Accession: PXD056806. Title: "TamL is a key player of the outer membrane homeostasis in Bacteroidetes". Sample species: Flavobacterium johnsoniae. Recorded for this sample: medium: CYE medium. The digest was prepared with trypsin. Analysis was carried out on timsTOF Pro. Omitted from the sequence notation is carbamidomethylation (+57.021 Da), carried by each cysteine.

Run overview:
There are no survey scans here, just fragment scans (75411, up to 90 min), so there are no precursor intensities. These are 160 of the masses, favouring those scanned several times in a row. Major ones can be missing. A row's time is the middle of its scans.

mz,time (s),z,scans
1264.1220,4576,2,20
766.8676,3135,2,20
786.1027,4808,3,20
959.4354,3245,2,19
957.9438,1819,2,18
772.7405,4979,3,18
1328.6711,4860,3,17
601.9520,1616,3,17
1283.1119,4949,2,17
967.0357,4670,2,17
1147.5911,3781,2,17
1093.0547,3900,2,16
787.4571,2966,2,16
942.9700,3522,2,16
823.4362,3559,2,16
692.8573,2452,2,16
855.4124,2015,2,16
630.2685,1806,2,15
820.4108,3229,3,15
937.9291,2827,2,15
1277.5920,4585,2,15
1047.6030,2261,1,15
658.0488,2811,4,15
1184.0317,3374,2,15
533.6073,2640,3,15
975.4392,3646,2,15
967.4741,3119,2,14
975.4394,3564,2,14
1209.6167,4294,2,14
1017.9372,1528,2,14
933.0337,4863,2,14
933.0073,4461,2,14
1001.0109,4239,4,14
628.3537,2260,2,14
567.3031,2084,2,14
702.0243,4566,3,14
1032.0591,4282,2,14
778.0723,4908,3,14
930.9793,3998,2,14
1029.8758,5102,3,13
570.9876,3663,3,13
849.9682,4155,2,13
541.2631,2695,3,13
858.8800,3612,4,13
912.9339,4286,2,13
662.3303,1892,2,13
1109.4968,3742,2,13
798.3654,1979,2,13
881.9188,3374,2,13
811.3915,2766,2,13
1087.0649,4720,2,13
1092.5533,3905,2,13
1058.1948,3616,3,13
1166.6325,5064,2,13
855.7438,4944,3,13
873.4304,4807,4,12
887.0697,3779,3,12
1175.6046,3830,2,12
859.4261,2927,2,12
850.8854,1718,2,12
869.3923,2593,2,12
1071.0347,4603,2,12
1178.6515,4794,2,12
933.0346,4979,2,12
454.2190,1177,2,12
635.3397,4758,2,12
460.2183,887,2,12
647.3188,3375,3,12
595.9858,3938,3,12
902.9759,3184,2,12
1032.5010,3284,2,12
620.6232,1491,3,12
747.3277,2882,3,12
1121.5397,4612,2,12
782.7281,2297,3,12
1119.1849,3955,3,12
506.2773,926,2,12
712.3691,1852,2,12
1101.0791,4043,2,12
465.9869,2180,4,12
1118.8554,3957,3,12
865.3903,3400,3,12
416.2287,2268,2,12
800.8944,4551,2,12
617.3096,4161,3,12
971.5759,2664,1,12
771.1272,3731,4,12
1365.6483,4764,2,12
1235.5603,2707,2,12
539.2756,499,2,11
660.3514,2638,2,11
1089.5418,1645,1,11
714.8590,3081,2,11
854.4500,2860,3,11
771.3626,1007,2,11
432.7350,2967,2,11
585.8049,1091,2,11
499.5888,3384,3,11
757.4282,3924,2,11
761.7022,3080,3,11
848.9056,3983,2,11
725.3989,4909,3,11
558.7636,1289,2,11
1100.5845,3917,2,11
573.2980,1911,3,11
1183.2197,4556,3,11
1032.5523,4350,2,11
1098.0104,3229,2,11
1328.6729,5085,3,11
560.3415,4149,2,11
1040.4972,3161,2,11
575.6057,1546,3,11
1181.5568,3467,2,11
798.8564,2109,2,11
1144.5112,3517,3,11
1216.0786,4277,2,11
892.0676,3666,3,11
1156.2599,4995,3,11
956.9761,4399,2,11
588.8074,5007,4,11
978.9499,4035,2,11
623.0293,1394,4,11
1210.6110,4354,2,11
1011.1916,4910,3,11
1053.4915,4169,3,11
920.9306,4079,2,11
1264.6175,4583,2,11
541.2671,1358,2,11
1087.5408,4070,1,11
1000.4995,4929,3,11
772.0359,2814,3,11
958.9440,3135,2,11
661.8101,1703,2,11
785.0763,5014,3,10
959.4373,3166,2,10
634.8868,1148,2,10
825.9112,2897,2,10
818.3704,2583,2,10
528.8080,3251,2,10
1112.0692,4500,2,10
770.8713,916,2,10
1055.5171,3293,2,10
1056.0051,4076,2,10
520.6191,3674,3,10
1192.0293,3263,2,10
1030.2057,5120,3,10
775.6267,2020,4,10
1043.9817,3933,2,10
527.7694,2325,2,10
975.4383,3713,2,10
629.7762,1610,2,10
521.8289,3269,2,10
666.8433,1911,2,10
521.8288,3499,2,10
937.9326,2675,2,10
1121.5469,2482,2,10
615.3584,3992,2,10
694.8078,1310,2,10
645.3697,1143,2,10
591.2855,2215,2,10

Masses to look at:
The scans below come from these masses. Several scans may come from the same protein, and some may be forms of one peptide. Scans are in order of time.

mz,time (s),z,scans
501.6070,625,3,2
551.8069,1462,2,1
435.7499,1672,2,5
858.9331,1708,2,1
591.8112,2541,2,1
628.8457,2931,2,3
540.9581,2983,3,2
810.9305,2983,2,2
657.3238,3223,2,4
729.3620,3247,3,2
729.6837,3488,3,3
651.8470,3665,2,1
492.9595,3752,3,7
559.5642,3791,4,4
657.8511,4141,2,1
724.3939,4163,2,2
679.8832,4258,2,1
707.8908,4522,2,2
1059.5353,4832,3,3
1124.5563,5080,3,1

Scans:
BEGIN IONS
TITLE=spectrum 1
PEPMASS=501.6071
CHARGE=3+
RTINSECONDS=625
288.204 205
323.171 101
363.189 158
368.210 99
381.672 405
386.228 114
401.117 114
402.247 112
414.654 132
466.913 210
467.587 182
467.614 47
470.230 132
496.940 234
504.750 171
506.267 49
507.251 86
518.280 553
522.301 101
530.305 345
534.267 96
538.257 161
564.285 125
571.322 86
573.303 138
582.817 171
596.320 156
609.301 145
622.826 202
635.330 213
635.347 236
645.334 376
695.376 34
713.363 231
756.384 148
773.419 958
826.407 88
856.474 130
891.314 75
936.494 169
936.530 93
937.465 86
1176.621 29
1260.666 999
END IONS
Assignments:
- 1260.666: y10
- 773.419: y6
- 518.280: y8(2+)
- 645.334: y5
- 530.305: y4
- 713.363: b6-NH3
- 288.204: y2
- 936.494: y7
- 573.303: y9-H2O(2+)
- 402.247: y3
- 323.171: y5(2+)
Shortlist:
  NKPQVYKDQNLR - 99%
Protein: Ribonucleoside-diphosphate reductase, alpha chain (Fjoh_4065, A5FCJ4)

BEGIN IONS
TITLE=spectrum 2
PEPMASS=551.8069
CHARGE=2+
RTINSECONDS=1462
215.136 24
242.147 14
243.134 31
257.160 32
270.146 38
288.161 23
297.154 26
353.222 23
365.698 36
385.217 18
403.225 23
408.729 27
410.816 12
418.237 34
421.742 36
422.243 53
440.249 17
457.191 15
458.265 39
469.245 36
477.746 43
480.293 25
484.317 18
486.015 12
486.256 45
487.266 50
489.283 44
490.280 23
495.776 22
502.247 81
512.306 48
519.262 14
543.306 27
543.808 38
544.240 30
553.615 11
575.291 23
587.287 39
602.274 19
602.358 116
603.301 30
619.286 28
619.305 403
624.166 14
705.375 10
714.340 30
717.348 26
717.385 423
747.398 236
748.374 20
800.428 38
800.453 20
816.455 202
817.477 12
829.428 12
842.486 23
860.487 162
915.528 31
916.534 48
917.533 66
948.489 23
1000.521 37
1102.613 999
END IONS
Assignments:
- 1102.613: precursor
- 619.305: y5
- 747.398: y6
- 860.487: y7
- 486.256: y8-H2O(2+)
- 421.742: y7-H2O(2+)
- 257.160: y2-NH3
- 243.134: b2
- 215.136: a2
- 403.225: y3
- 602.274: y5-NH3
- 385.217: y3-H2O
- 484.317: b4
- 829.428: b7
Shortlist:
  LELKTDEVR - 99%
Protein: Polyphosphate kinase (ppk, A0A1M5IBI1)
Probably mixed in: STVVDIAKDR, charge 2, m/z 552.31; its peaks: y3 418.237, b5 502.247, y5 602.358, y6 717.385, y7 816.455, y8 915.528

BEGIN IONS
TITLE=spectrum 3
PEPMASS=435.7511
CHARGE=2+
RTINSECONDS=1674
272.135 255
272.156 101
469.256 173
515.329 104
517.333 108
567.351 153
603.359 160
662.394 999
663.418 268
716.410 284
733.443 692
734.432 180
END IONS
Assignments:
- 662.394: y5
- 733.443: y6
- 716.410: y6-NH3
- 272.135: y2-NH3
- 469.256: b4
- 515.329: y4
Shortlist:
  HAFLLNR - 99%
Protein: Uncharacterized protein (Fjoh_2926, A5FFS7)

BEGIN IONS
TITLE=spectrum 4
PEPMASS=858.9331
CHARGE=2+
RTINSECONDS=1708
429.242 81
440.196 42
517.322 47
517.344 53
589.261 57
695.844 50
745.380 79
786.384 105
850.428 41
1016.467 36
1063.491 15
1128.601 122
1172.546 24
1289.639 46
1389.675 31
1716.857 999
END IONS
Assignments:
- 1128.601: y9
- 429.242: b4
- 589.261: b5
- 517.344: y4
- 850.428: precursor-NH3(2+)
- 1389.675: y11
- 1063.491: b9
Shortlist:
  VEVTCPVYDHEIKK - 90%
Protein: Polyphosphate kinase (ppk, A0A1M5IBI1)

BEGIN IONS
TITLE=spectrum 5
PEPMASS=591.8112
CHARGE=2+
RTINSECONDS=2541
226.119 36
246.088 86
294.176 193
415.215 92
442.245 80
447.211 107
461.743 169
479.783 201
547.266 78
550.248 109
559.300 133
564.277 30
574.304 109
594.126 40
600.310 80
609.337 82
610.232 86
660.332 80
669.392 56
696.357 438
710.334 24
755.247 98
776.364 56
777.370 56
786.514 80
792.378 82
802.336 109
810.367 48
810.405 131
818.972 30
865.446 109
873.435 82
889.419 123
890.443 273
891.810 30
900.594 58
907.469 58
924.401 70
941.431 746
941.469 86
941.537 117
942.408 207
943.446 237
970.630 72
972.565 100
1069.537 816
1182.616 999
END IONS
Assignments:
- 1182.616: precursor
- 1069.537: y9
- 941.431: y8
- 696.357: y6
- 294.176: y2
- 810.405: y7
- 574.304: b5
- 792.378: y7-H2O
- 924.401: y8-NH3
Shortlist:
  LKMNSLSDFK - 99%
Protein: Polyphosphate kinase (ppk, A0A1M5IBI1)

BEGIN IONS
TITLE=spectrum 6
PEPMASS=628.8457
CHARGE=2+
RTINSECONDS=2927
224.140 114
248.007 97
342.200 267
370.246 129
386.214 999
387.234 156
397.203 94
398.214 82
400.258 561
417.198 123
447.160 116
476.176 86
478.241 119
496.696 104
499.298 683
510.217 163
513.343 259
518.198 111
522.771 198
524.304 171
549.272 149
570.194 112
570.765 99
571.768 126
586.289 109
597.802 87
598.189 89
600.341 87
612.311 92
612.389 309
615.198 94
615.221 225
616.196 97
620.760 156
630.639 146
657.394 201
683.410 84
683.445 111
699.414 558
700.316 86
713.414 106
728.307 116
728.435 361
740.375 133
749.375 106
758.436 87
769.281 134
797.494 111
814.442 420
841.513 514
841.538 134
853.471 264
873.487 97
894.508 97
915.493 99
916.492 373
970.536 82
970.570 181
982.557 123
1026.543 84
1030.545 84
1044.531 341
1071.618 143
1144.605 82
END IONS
Assignments:
- 386.214: y4
- 499.298: y5
- 699.414: y7
- 814.442: y8
- 1044.531: y10
- 342.200: b3
- 853.471: b8-H2O
- 522.771: y10(2+)
- 740.375: b7-H2O
- 417.198: TDSI internal
- 915.493: y9
Shortlist:
  IVETDSIIPGGR - 99%
Protein: Polyphosphate kinase (ppk, A0A1M5IBI1)

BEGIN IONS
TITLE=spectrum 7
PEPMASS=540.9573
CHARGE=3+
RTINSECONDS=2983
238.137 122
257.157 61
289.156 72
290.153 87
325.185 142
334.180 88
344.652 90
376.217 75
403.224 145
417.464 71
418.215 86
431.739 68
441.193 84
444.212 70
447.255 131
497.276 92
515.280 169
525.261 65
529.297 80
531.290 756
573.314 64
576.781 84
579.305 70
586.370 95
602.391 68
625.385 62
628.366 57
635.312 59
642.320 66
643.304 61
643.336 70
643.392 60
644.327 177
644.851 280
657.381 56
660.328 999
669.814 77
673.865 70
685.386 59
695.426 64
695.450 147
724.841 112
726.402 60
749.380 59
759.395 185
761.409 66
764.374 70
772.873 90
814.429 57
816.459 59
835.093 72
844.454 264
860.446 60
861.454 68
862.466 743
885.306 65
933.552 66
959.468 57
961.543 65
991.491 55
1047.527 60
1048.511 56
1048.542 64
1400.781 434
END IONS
Assignments:
- 660.328: y6
- 531.290: y5
- 862.466: b8
- 1400.781: y13
- 844.454: b8-H2O
- 759.395: y7
- 403.224: y3
- 447.255: b4
- 334.180: b3
- 431.739: b8(2+)
- 642.320: y6-H2O
- 761.409: b7
- 961.543: b9
- 643.304: y6-NH3
- 860.446: y8
Shortlist:
  GYLLKGETVEGAIDR - 99%
Protein: Ribonucleoside-diphosphate reductase, alpha chain (Fjoh_4065, A5FCJ4)

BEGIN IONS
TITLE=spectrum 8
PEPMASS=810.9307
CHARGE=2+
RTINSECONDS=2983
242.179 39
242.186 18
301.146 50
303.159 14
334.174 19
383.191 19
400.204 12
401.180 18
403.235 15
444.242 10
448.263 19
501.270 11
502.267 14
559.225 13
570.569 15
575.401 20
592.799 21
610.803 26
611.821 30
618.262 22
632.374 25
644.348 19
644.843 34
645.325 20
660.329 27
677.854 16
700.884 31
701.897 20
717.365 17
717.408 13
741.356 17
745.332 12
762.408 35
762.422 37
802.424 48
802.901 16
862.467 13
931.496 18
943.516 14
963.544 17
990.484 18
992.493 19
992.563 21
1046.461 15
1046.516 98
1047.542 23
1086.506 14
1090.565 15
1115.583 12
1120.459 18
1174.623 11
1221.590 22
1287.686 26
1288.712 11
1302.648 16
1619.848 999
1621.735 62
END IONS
Same neutral mass as scan 7, at another charge and at about the same time. Recurring here: that scan's b3, b8, y3 and y6.
Assignments:
- 1046.516: y10
- 802.424: precursor-NH3(2+)
- 700.884: y13(2+)
- 660.329: y6
- 1287.686: y12
- 632.374: b6
- 644.348: y12(2+)
- 334.174: b3
- 1090.565: b10
- 403.235: y3
- 943.516: b9-H2O
- 862.467: b8
- 1174.623: y11
Shortlist:
  GYLLKGETVEGAIDR - 99%
Protein: Ribonucleoside-diphosphate reductase, alpha chain (Fjoh_4065, A5FCJ4)

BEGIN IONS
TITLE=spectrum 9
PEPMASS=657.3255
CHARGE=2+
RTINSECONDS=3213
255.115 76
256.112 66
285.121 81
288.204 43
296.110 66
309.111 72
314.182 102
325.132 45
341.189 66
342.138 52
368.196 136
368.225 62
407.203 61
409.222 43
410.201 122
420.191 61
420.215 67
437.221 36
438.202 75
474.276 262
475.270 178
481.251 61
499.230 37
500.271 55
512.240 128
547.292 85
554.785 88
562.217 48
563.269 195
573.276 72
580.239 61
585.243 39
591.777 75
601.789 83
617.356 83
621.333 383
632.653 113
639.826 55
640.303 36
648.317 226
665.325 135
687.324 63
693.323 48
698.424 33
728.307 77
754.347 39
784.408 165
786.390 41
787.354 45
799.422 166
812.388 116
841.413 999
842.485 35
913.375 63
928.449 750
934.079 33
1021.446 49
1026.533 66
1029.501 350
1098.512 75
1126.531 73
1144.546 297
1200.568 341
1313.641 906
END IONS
Assignments:
- 841.413: y7
- 928.449: y8
- 621.333: y5
- 1029.501: y9
- 1200.568: y12
- 474.276: y4
- 648.317: precursor-H2O(2+)
- 563.269: y11-H2O(2+)
- 784.408: y6
- 368.196: b5-H2O
- 665.325: a8
- 512.240: b7-H2O
- 591.777: y12-H2O(2+)
- 1126.531: y11-NH3
- 693.323: b8
- 288.204: y2
Shortlist:
  IGGGTSGYFGELR - 99%
Protein: Ribonucleoside-diphosphate reductase, alpha chain (Fjoh_4065, A5FCJ4)

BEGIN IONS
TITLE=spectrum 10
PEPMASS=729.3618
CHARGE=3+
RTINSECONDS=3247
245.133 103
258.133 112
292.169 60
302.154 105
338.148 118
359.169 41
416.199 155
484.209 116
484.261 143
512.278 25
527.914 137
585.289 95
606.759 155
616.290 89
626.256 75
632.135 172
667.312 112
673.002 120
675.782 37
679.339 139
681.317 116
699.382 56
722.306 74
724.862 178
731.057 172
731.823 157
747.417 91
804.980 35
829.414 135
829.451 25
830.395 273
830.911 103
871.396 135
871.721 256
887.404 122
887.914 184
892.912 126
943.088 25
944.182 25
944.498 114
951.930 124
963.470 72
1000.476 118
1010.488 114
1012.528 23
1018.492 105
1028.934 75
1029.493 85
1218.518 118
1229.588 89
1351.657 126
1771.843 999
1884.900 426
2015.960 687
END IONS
Assignments:
- 1771.843: y16
- 2015.960: y18
- 1884.900: y17
- 416.199: MLNG internal
- 679.339: y11(2+)
- 829.414: b9
- 302.154: b3
- 616.290: y5-NH3
- 1229.588: y10
Shortlist:
  GIMLNGGSVQHMSQLTQQEK - 90%
Protein: Ribonucleoside-diphosphate reductase, alpha chain (Fjoh_4065, A5FCJ4)

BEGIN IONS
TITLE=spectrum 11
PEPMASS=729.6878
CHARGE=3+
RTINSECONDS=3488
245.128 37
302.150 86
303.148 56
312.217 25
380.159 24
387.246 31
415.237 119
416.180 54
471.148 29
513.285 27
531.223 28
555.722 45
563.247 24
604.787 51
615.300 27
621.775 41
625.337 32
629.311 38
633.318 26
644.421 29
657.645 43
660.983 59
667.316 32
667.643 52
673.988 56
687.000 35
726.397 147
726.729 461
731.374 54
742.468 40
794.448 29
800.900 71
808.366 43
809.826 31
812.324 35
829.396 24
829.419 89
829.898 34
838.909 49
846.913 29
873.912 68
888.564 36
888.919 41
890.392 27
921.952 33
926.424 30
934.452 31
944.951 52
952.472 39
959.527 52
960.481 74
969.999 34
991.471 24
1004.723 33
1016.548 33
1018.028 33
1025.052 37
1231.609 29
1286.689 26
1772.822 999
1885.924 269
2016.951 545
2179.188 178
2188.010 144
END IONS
Assignments:
- 1772.822: y16
- 2016.951: y18
- 1885.924: y17
- 415.237: b4
- 302.150: b3
- 800.900: y14(2+)
- 604.787: b12-H2O(2+)
- 629.311: y17(3+)
- 829.898: y15(2+) isotope
- 934.452: y17-H2O(2+)
- 615.300: y10(2+)
- 633.318: y5
- 829.396: y15(2+)
Shortlist:
  GIMLN(+0.98)GGSVQHMSQLTQQEK - 30%
Protein: Ribonucleoside-diphosphate reductase, alpha chain (Fjoh_4065, A5FCJ4), if the peptide is right

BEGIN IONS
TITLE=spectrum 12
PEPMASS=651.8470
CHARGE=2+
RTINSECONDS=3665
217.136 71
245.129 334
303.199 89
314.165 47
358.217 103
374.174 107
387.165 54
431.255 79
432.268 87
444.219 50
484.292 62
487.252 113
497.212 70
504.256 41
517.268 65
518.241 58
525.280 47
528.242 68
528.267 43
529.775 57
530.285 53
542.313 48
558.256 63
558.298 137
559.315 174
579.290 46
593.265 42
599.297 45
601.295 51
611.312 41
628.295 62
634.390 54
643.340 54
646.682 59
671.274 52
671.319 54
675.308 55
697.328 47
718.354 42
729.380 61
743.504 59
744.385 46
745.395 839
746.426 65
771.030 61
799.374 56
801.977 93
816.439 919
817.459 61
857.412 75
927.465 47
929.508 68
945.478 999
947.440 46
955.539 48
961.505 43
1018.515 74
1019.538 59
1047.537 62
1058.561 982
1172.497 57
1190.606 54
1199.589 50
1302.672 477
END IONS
Assignments:
- 945.478: y8
- 1058.561: y9
- 816.439: y7
- 745.395: y6
- 1302.672: precursor
- 245.129: b2
- 559.315: y5
- 558.298: b5
- 487.252: b4
- 374.174: MIE internal
- 358.217: b3
- 303.199: y3
- 431.255: y4
- 217.136: a2
- 529.775: y9(2+)
- 387.165: EAW internal
- 643.340: precursor-NH3(2+)
- 927.465: y8-H2O
- 744.385: b6
Shortlist:
  LMIEAWQQGVK - 99%
Protein: Ribonucleoside-diphosphate reductase, alpha chain (Fjoh_4065, A5FCJ4)

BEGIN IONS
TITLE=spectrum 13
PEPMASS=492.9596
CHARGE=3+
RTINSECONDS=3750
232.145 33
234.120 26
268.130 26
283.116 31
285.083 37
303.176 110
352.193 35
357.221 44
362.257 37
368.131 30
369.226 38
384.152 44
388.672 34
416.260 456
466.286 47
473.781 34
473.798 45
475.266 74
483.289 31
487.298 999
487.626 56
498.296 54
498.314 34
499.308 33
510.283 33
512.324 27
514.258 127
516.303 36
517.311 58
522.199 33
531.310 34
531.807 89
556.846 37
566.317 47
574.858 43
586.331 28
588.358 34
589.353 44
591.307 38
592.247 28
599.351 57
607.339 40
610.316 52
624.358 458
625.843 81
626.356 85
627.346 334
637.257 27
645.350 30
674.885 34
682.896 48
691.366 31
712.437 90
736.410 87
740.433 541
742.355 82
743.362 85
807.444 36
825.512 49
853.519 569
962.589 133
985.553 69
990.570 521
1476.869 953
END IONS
Assignments:
- 487.298: y5
- 1476.869: precursor
- 853.519: b7
- 740.433: b6
- 990.570: b8
- 624.358: y6
- 416.260: y4
- 627.346: b5
- 514.258: IDRE internal
- 303.176: y3
- 712.437: a6
- 625.843: y11(2+)
- 599.351: a5
- 498.296: b4
- 610.316: b5-NH3
- 607.339: y6-NH3
- 369.226: y7(2+)
- 531.310: b9(2+)
- 232.145: y2
Shortlist:
  LIDREILHALAGR - 99%
Protein: Polyphosphate kinase (ppk, A0A1M5IBI1)

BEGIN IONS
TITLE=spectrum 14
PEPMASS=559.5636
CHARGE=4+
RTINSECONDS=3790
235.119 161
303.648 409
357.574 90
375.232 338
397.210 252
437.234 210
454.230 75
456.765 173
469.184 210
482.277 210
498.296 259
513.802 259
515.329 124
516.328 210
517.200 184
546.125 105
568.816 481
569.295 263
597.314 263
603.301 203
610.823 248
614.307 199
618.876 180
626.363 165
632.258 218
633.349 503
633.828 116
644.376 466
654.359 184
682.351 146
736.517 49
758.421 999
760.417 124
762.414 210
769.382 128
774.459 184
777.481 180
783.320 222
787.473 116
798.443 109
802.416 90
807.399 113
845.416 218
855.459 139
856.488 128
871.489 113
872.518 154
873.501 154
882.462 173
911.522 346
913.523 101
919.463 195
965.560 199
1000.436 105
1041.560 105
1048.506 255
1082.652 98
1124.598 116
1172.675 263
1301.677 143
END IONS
Assignments:
- 758.421: y6
- 633.349: b11(2+)
- 568.816: b10(2+)
- 644.376: y5
- 911.522: b8
- 498.296: y4-NH3
- 654.359: y11-NH3(2+)
- 626.363: y5-H2O
- 235.119: b2
- 515.329: y4
- 871.489: y7
- 798.443: b7
- 454.230: PQEV internal
Shortlist:
  HPIKHQGLPQEVLNENLLR - 99%
Protein: Alpha-S1-casein (CSN1S1, P02662, Bos taurus), a common contaminant

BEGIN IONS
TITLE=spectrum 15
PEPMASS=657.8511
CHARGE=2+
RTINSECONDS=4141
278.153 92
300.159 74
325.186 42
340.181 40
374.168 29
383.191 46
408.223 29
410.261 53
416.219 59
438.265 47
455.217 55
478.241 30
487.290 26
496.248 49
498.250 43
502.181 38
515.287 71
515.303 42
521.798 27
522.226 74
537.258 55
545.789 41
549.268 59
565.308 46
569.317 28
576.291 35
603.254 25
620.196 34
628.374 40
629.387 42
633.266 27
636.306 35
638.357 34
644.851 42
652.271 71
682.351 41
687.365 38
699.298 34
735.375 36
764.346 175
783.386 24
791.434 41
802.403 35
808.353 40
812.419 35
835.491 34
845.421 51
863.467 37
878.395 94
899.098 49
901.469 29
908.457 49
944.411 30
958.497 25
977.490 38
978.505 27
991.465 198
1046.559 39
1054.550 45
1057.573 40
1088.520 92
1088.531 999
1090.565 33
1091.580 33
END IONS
Assignments:
- 1088.531: y9
- 991.465: y8
- 764.346: y6
- 878.395: y7
- 278.153: y2
- 522.226: y4
- 496.248: y8(2+)
- 325.186: PIN internal
- 374.168: y6-NH3(2+)
- 633.266: y5-H2O
Shortlist:
  LIPINIEDEMK - 99%
Protein: DNA gyrase subunit A (gyrA, A5FGR8)

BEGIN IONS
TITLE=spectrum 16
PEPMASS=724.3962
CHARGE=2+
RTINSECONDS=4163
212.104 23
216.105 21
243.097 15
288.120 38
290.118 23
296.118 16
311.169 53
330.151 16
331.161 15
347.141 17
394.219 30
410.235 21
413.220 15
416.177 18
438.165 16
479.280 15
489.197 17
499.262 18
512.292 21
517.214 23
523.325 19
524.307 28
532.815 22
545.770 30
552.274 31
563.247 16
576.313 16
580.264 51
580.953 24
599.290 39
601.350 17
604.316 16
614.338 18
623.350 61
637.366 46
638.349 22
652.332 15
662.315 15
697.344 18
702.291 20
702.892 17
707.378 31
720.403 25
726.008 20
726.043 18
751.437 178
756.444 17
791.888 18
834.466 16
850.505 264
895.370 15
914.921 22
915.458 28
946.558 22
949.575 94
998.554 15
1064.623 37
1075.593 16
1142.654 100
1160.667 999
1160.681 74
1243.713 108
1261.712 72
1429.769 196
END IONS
Assignments:
- 1160.667: y10
- 850.505: y7
- 751.437: y6
- 1243.713: y11-H2O
- 1142.654: y10-H2O
- 949.575: y8
- 1261.712: y11
- 311.169: PNV internal
- 580.264: b6-H2O
- 637.366: PNVVLN internal
- 288.120: b3
- 524.307: y4
- 212.104: PN internal
- 638.349: y5
- 523.325: PNVVL internal
- 697.344: b7
Shortlist:
  DATPNVVLNTLYK - 99%
Protein: DNA gyrase subunit A (gyrA, A5FGR8)

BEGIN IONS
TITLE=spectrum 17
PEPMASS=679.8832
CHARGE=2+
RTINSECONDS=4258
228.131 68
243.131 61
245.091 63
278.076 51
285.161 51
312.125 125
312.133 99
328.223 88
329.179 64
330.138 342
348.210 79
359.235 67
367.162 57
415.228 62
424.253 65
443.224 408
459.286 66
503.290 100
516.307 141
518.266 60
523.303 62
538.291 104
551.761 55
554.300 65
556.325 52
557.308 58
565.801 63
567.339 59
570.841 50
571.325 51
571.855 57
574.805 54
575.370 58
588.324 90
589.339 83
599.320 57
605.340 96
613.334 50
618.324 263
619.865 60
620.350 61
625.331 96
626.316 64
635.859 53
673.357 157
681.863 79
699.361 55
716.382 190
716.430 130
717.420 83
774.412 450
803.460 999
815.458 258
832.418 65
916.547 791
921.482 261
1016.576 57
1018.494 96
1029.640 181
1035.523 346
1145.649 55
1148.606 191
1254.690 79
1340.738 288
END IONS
Assignments:
- 803.460: y8
- 916.547: y9
- 443.224: b4
- 330.138: b3
- 1029.640: y10
- 516.307: y5
- 716.430: y7
- 538.291: b5-H2O
- 312.133: b3-H2O
- 625.331: b6-H2O
- 329.179: SQI internal
- 626.316: b6-NH3
- 415.228: a4
- 570.841: y11-NH3(2+)
Shortlist:
  NSQIISSLINAAK - 90%
Protein: Polyphosphate kinase (ppk, A0A1M5IBI1)

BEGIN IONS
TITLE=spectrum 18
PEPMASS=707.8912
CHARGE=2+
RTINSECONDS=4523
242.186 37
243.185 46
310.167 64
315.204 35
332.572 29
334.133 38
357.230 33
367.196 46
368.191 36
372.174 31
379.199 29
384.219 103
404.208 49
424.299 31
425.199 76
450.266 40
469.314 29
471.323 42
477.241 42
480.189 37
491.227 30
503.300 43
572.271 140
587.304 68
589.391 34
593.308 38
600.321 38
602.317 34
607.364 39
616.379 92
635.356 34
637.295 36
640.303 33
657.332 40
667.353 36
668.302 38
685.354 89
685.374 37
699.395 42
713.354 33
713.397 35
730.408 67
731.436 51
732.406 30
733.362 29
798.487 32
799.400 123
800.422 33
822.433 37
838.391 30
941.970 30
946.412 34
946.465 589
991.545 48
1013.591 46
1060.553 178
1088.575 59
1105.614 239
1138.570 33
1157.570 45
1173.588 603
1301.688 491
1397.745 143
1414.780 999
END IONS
Assignments:
- 1414.780: precursor
- 1173.588: y9
- 946.465: y7
- 1301.688: y10
- 1105.614: b9
- 572.271: y4
- 799.400: y6
- 616.379: b5
- 685.354: y5
- 425.199: y3
- 587.304: y9(2+)
- 1088.575: b9-NH3
- 503.300: KNIF internal
- 242.186: b2
- 667.353: y5-H2O
- 713.397: b6-NH3
- 469.314: b4
Shortlist:
  LKNIFNIFDYK - 99%
Protein: Polyphosphate kinase (ppk, A0A1M5IBI1)

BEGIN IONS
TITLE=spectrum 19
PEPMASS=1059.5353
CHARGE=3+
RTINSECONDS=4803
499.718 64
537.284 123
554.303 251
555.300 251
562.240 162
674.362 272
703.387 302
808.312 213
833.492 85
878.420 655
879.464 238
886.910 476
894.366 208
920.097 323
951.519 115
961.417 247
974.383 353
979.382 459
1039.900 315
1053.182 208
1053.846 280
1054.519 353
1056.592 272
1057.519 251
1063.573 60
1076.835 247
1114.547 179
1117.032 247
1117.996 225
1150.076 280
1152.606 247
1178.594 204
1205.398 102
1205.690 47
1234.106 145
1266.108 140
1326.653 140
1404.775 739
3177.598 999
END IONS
Assignments:
- 1404.775: b12
- 878.420: y15-NH3(2+)
- 886.910: y15(2+)
- 1053.846: precursor-NH3(3+)
- 554.303: y5
- 1057.519: y18(2+)
- 879.464: y8
- 1178.594: b10
- 1326.653: y12
- 537.284: y5-NH3
- 833.492: b7
- 1063.573: b9
Shortlist:
  VYLDKLTTEDLIPYWDFNAPDIPNAPR - 90%
Protein: Candidate d-4,5 unsaturated beta-glycuronidase Glycoside hydrolase family 88 (Fjoh_2406, A5FH92)

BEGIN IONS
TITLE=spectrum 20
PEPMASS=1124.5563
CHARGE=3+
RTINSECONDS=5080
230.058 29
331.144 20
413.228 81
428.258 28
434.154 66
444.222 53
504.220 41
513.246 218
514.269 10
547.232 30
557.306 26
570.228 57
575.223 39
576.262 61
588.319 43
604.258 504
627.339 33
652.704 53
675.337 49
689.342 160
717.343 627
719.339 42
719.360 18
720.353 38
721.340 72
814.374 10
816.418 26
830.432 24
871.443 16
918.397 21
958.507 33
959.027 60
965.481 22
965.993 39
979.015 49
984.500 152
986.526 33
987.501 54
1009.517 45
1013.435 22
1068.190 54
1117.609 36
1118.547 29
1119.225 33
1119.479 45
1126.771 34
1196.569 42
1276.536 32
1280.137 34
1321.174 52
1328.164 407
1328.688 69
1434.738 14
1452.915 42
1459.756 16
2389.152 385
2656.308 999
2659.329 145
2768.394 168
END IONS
Assignments:
- 717.343: b6
- 604.258: b5
- 1328.164: y24(2+)
- 2768.394: y25
- 984.500: b9
- 413.228: y3
- 434.154: ICC internal
- 576.262: a5
- 1118.547: precursor-H2O(3+)
- 331.144: b3
- 1459.756: y12
Shortlist:
  GICCLIPGIPGMSENIEAISIVDNYLEHTR - 60%
Protein: Polyphosphate kinase (ppk, A0A1M5IBI1), if the peptide is right

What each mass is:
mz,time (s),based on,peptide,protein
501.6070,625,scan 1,NKPQVYKDQNLR,"Ribonucleoside-diphosphate reductase, alpha chain (A5FCJ4)"
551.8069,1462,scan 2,LELKTDEVR,ppk
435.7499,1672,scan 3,HAFLLNR,Uncharacterized protein (A5FFS7)
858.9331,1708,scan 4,VEVTCPVYDHEIKK,ppk
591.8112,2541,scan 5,LKMNSLSDFK,ppk
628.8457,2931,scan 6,IVETDSIIPGGR,ppk
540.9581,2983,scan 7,GYLLKGETVEGAIDR,"Ribonucleoside-diphosphate reductase, alpha chain (A5FCJ4)"
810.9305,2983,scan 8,GYLLKGETVEGAIDR,"Ribonucleoside-diphosphate reductase, alpha chain (A5FCJ4)"
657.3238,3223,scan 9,IGGGTSGYFGELR,"Ribonucleoside-diphosphate reductase, alpha chain (A5FCJ4)"
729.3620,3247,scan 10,GIMLNGGSVQHMSQLTQQEK,"Ribonucleoside-diphosphate reductase, alpha chain (A5FCJ4)"
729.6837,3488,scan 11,GIMLN(+0.98)GGSVQHMSQLTQQEK (only a guess),"Ribonucleoside-diphosphate reductase, alpha chain (A5FCJ4), if the peptide is right"
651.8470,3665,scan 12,LMIEAWQQGVK,"Ribonucleoside-diphosphate reductase, alpha chain (A5FCJ4)"
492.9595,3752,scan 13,LIDREILHALAGR,ppk
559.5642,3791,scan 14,HPIKHQGLPQEVLNENLLR,"CSN1S1 of Bos taurus, a contaminant"
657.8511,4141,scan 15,LIPINIEDEMK,gyrA
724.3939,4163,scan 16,DATPNVVLNTLYK,gyrA
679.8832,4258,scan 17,NSQIISSLINAAK,ppk
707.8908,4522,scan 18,LKNIFNIFDYK,ppk
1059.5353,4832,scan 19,VYLDKLTTEDLIPYWDFNAPDIPNAPR,"Candidate d-4,5 unsaturated beta-glycuronidase Glycoside hydrolase family 88 (A5FH92)"
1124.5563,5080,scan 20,GICCLIPGIPGMSENIEAISIVDNYLEHTR (uncertain),"ppk, if the peptide is right"

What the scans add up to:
- Scans 1, 7, 8, 9, 10 and 12: 5 peptides of Ribonucleoside-diphosphate reductase, alpha chain (Fjoh_4065, A5FCJ4). These scans cover residues 35-49, 121-133, 248-259, 463-482 and 529-539 of its 565 residues. Scan 11 may belong here too.
- Scans 2, 4, 5, 6, 13, 17 and 18: 7 peptides of Polyphosphate kinase (ppk, A0A1M5IBI1). These scans cover residues 162-170, 206-216, 280-291, 375-387, 513-525, 531-540 and 618-631 of its 692 residues. Scan 20 may belong here too.
- Scans 15 and 16: 2 peptides of DNA gyrase subunit A (gyrA, A5FGR8). These scans cover residues 7-17 and 307-319 of its 879 residues.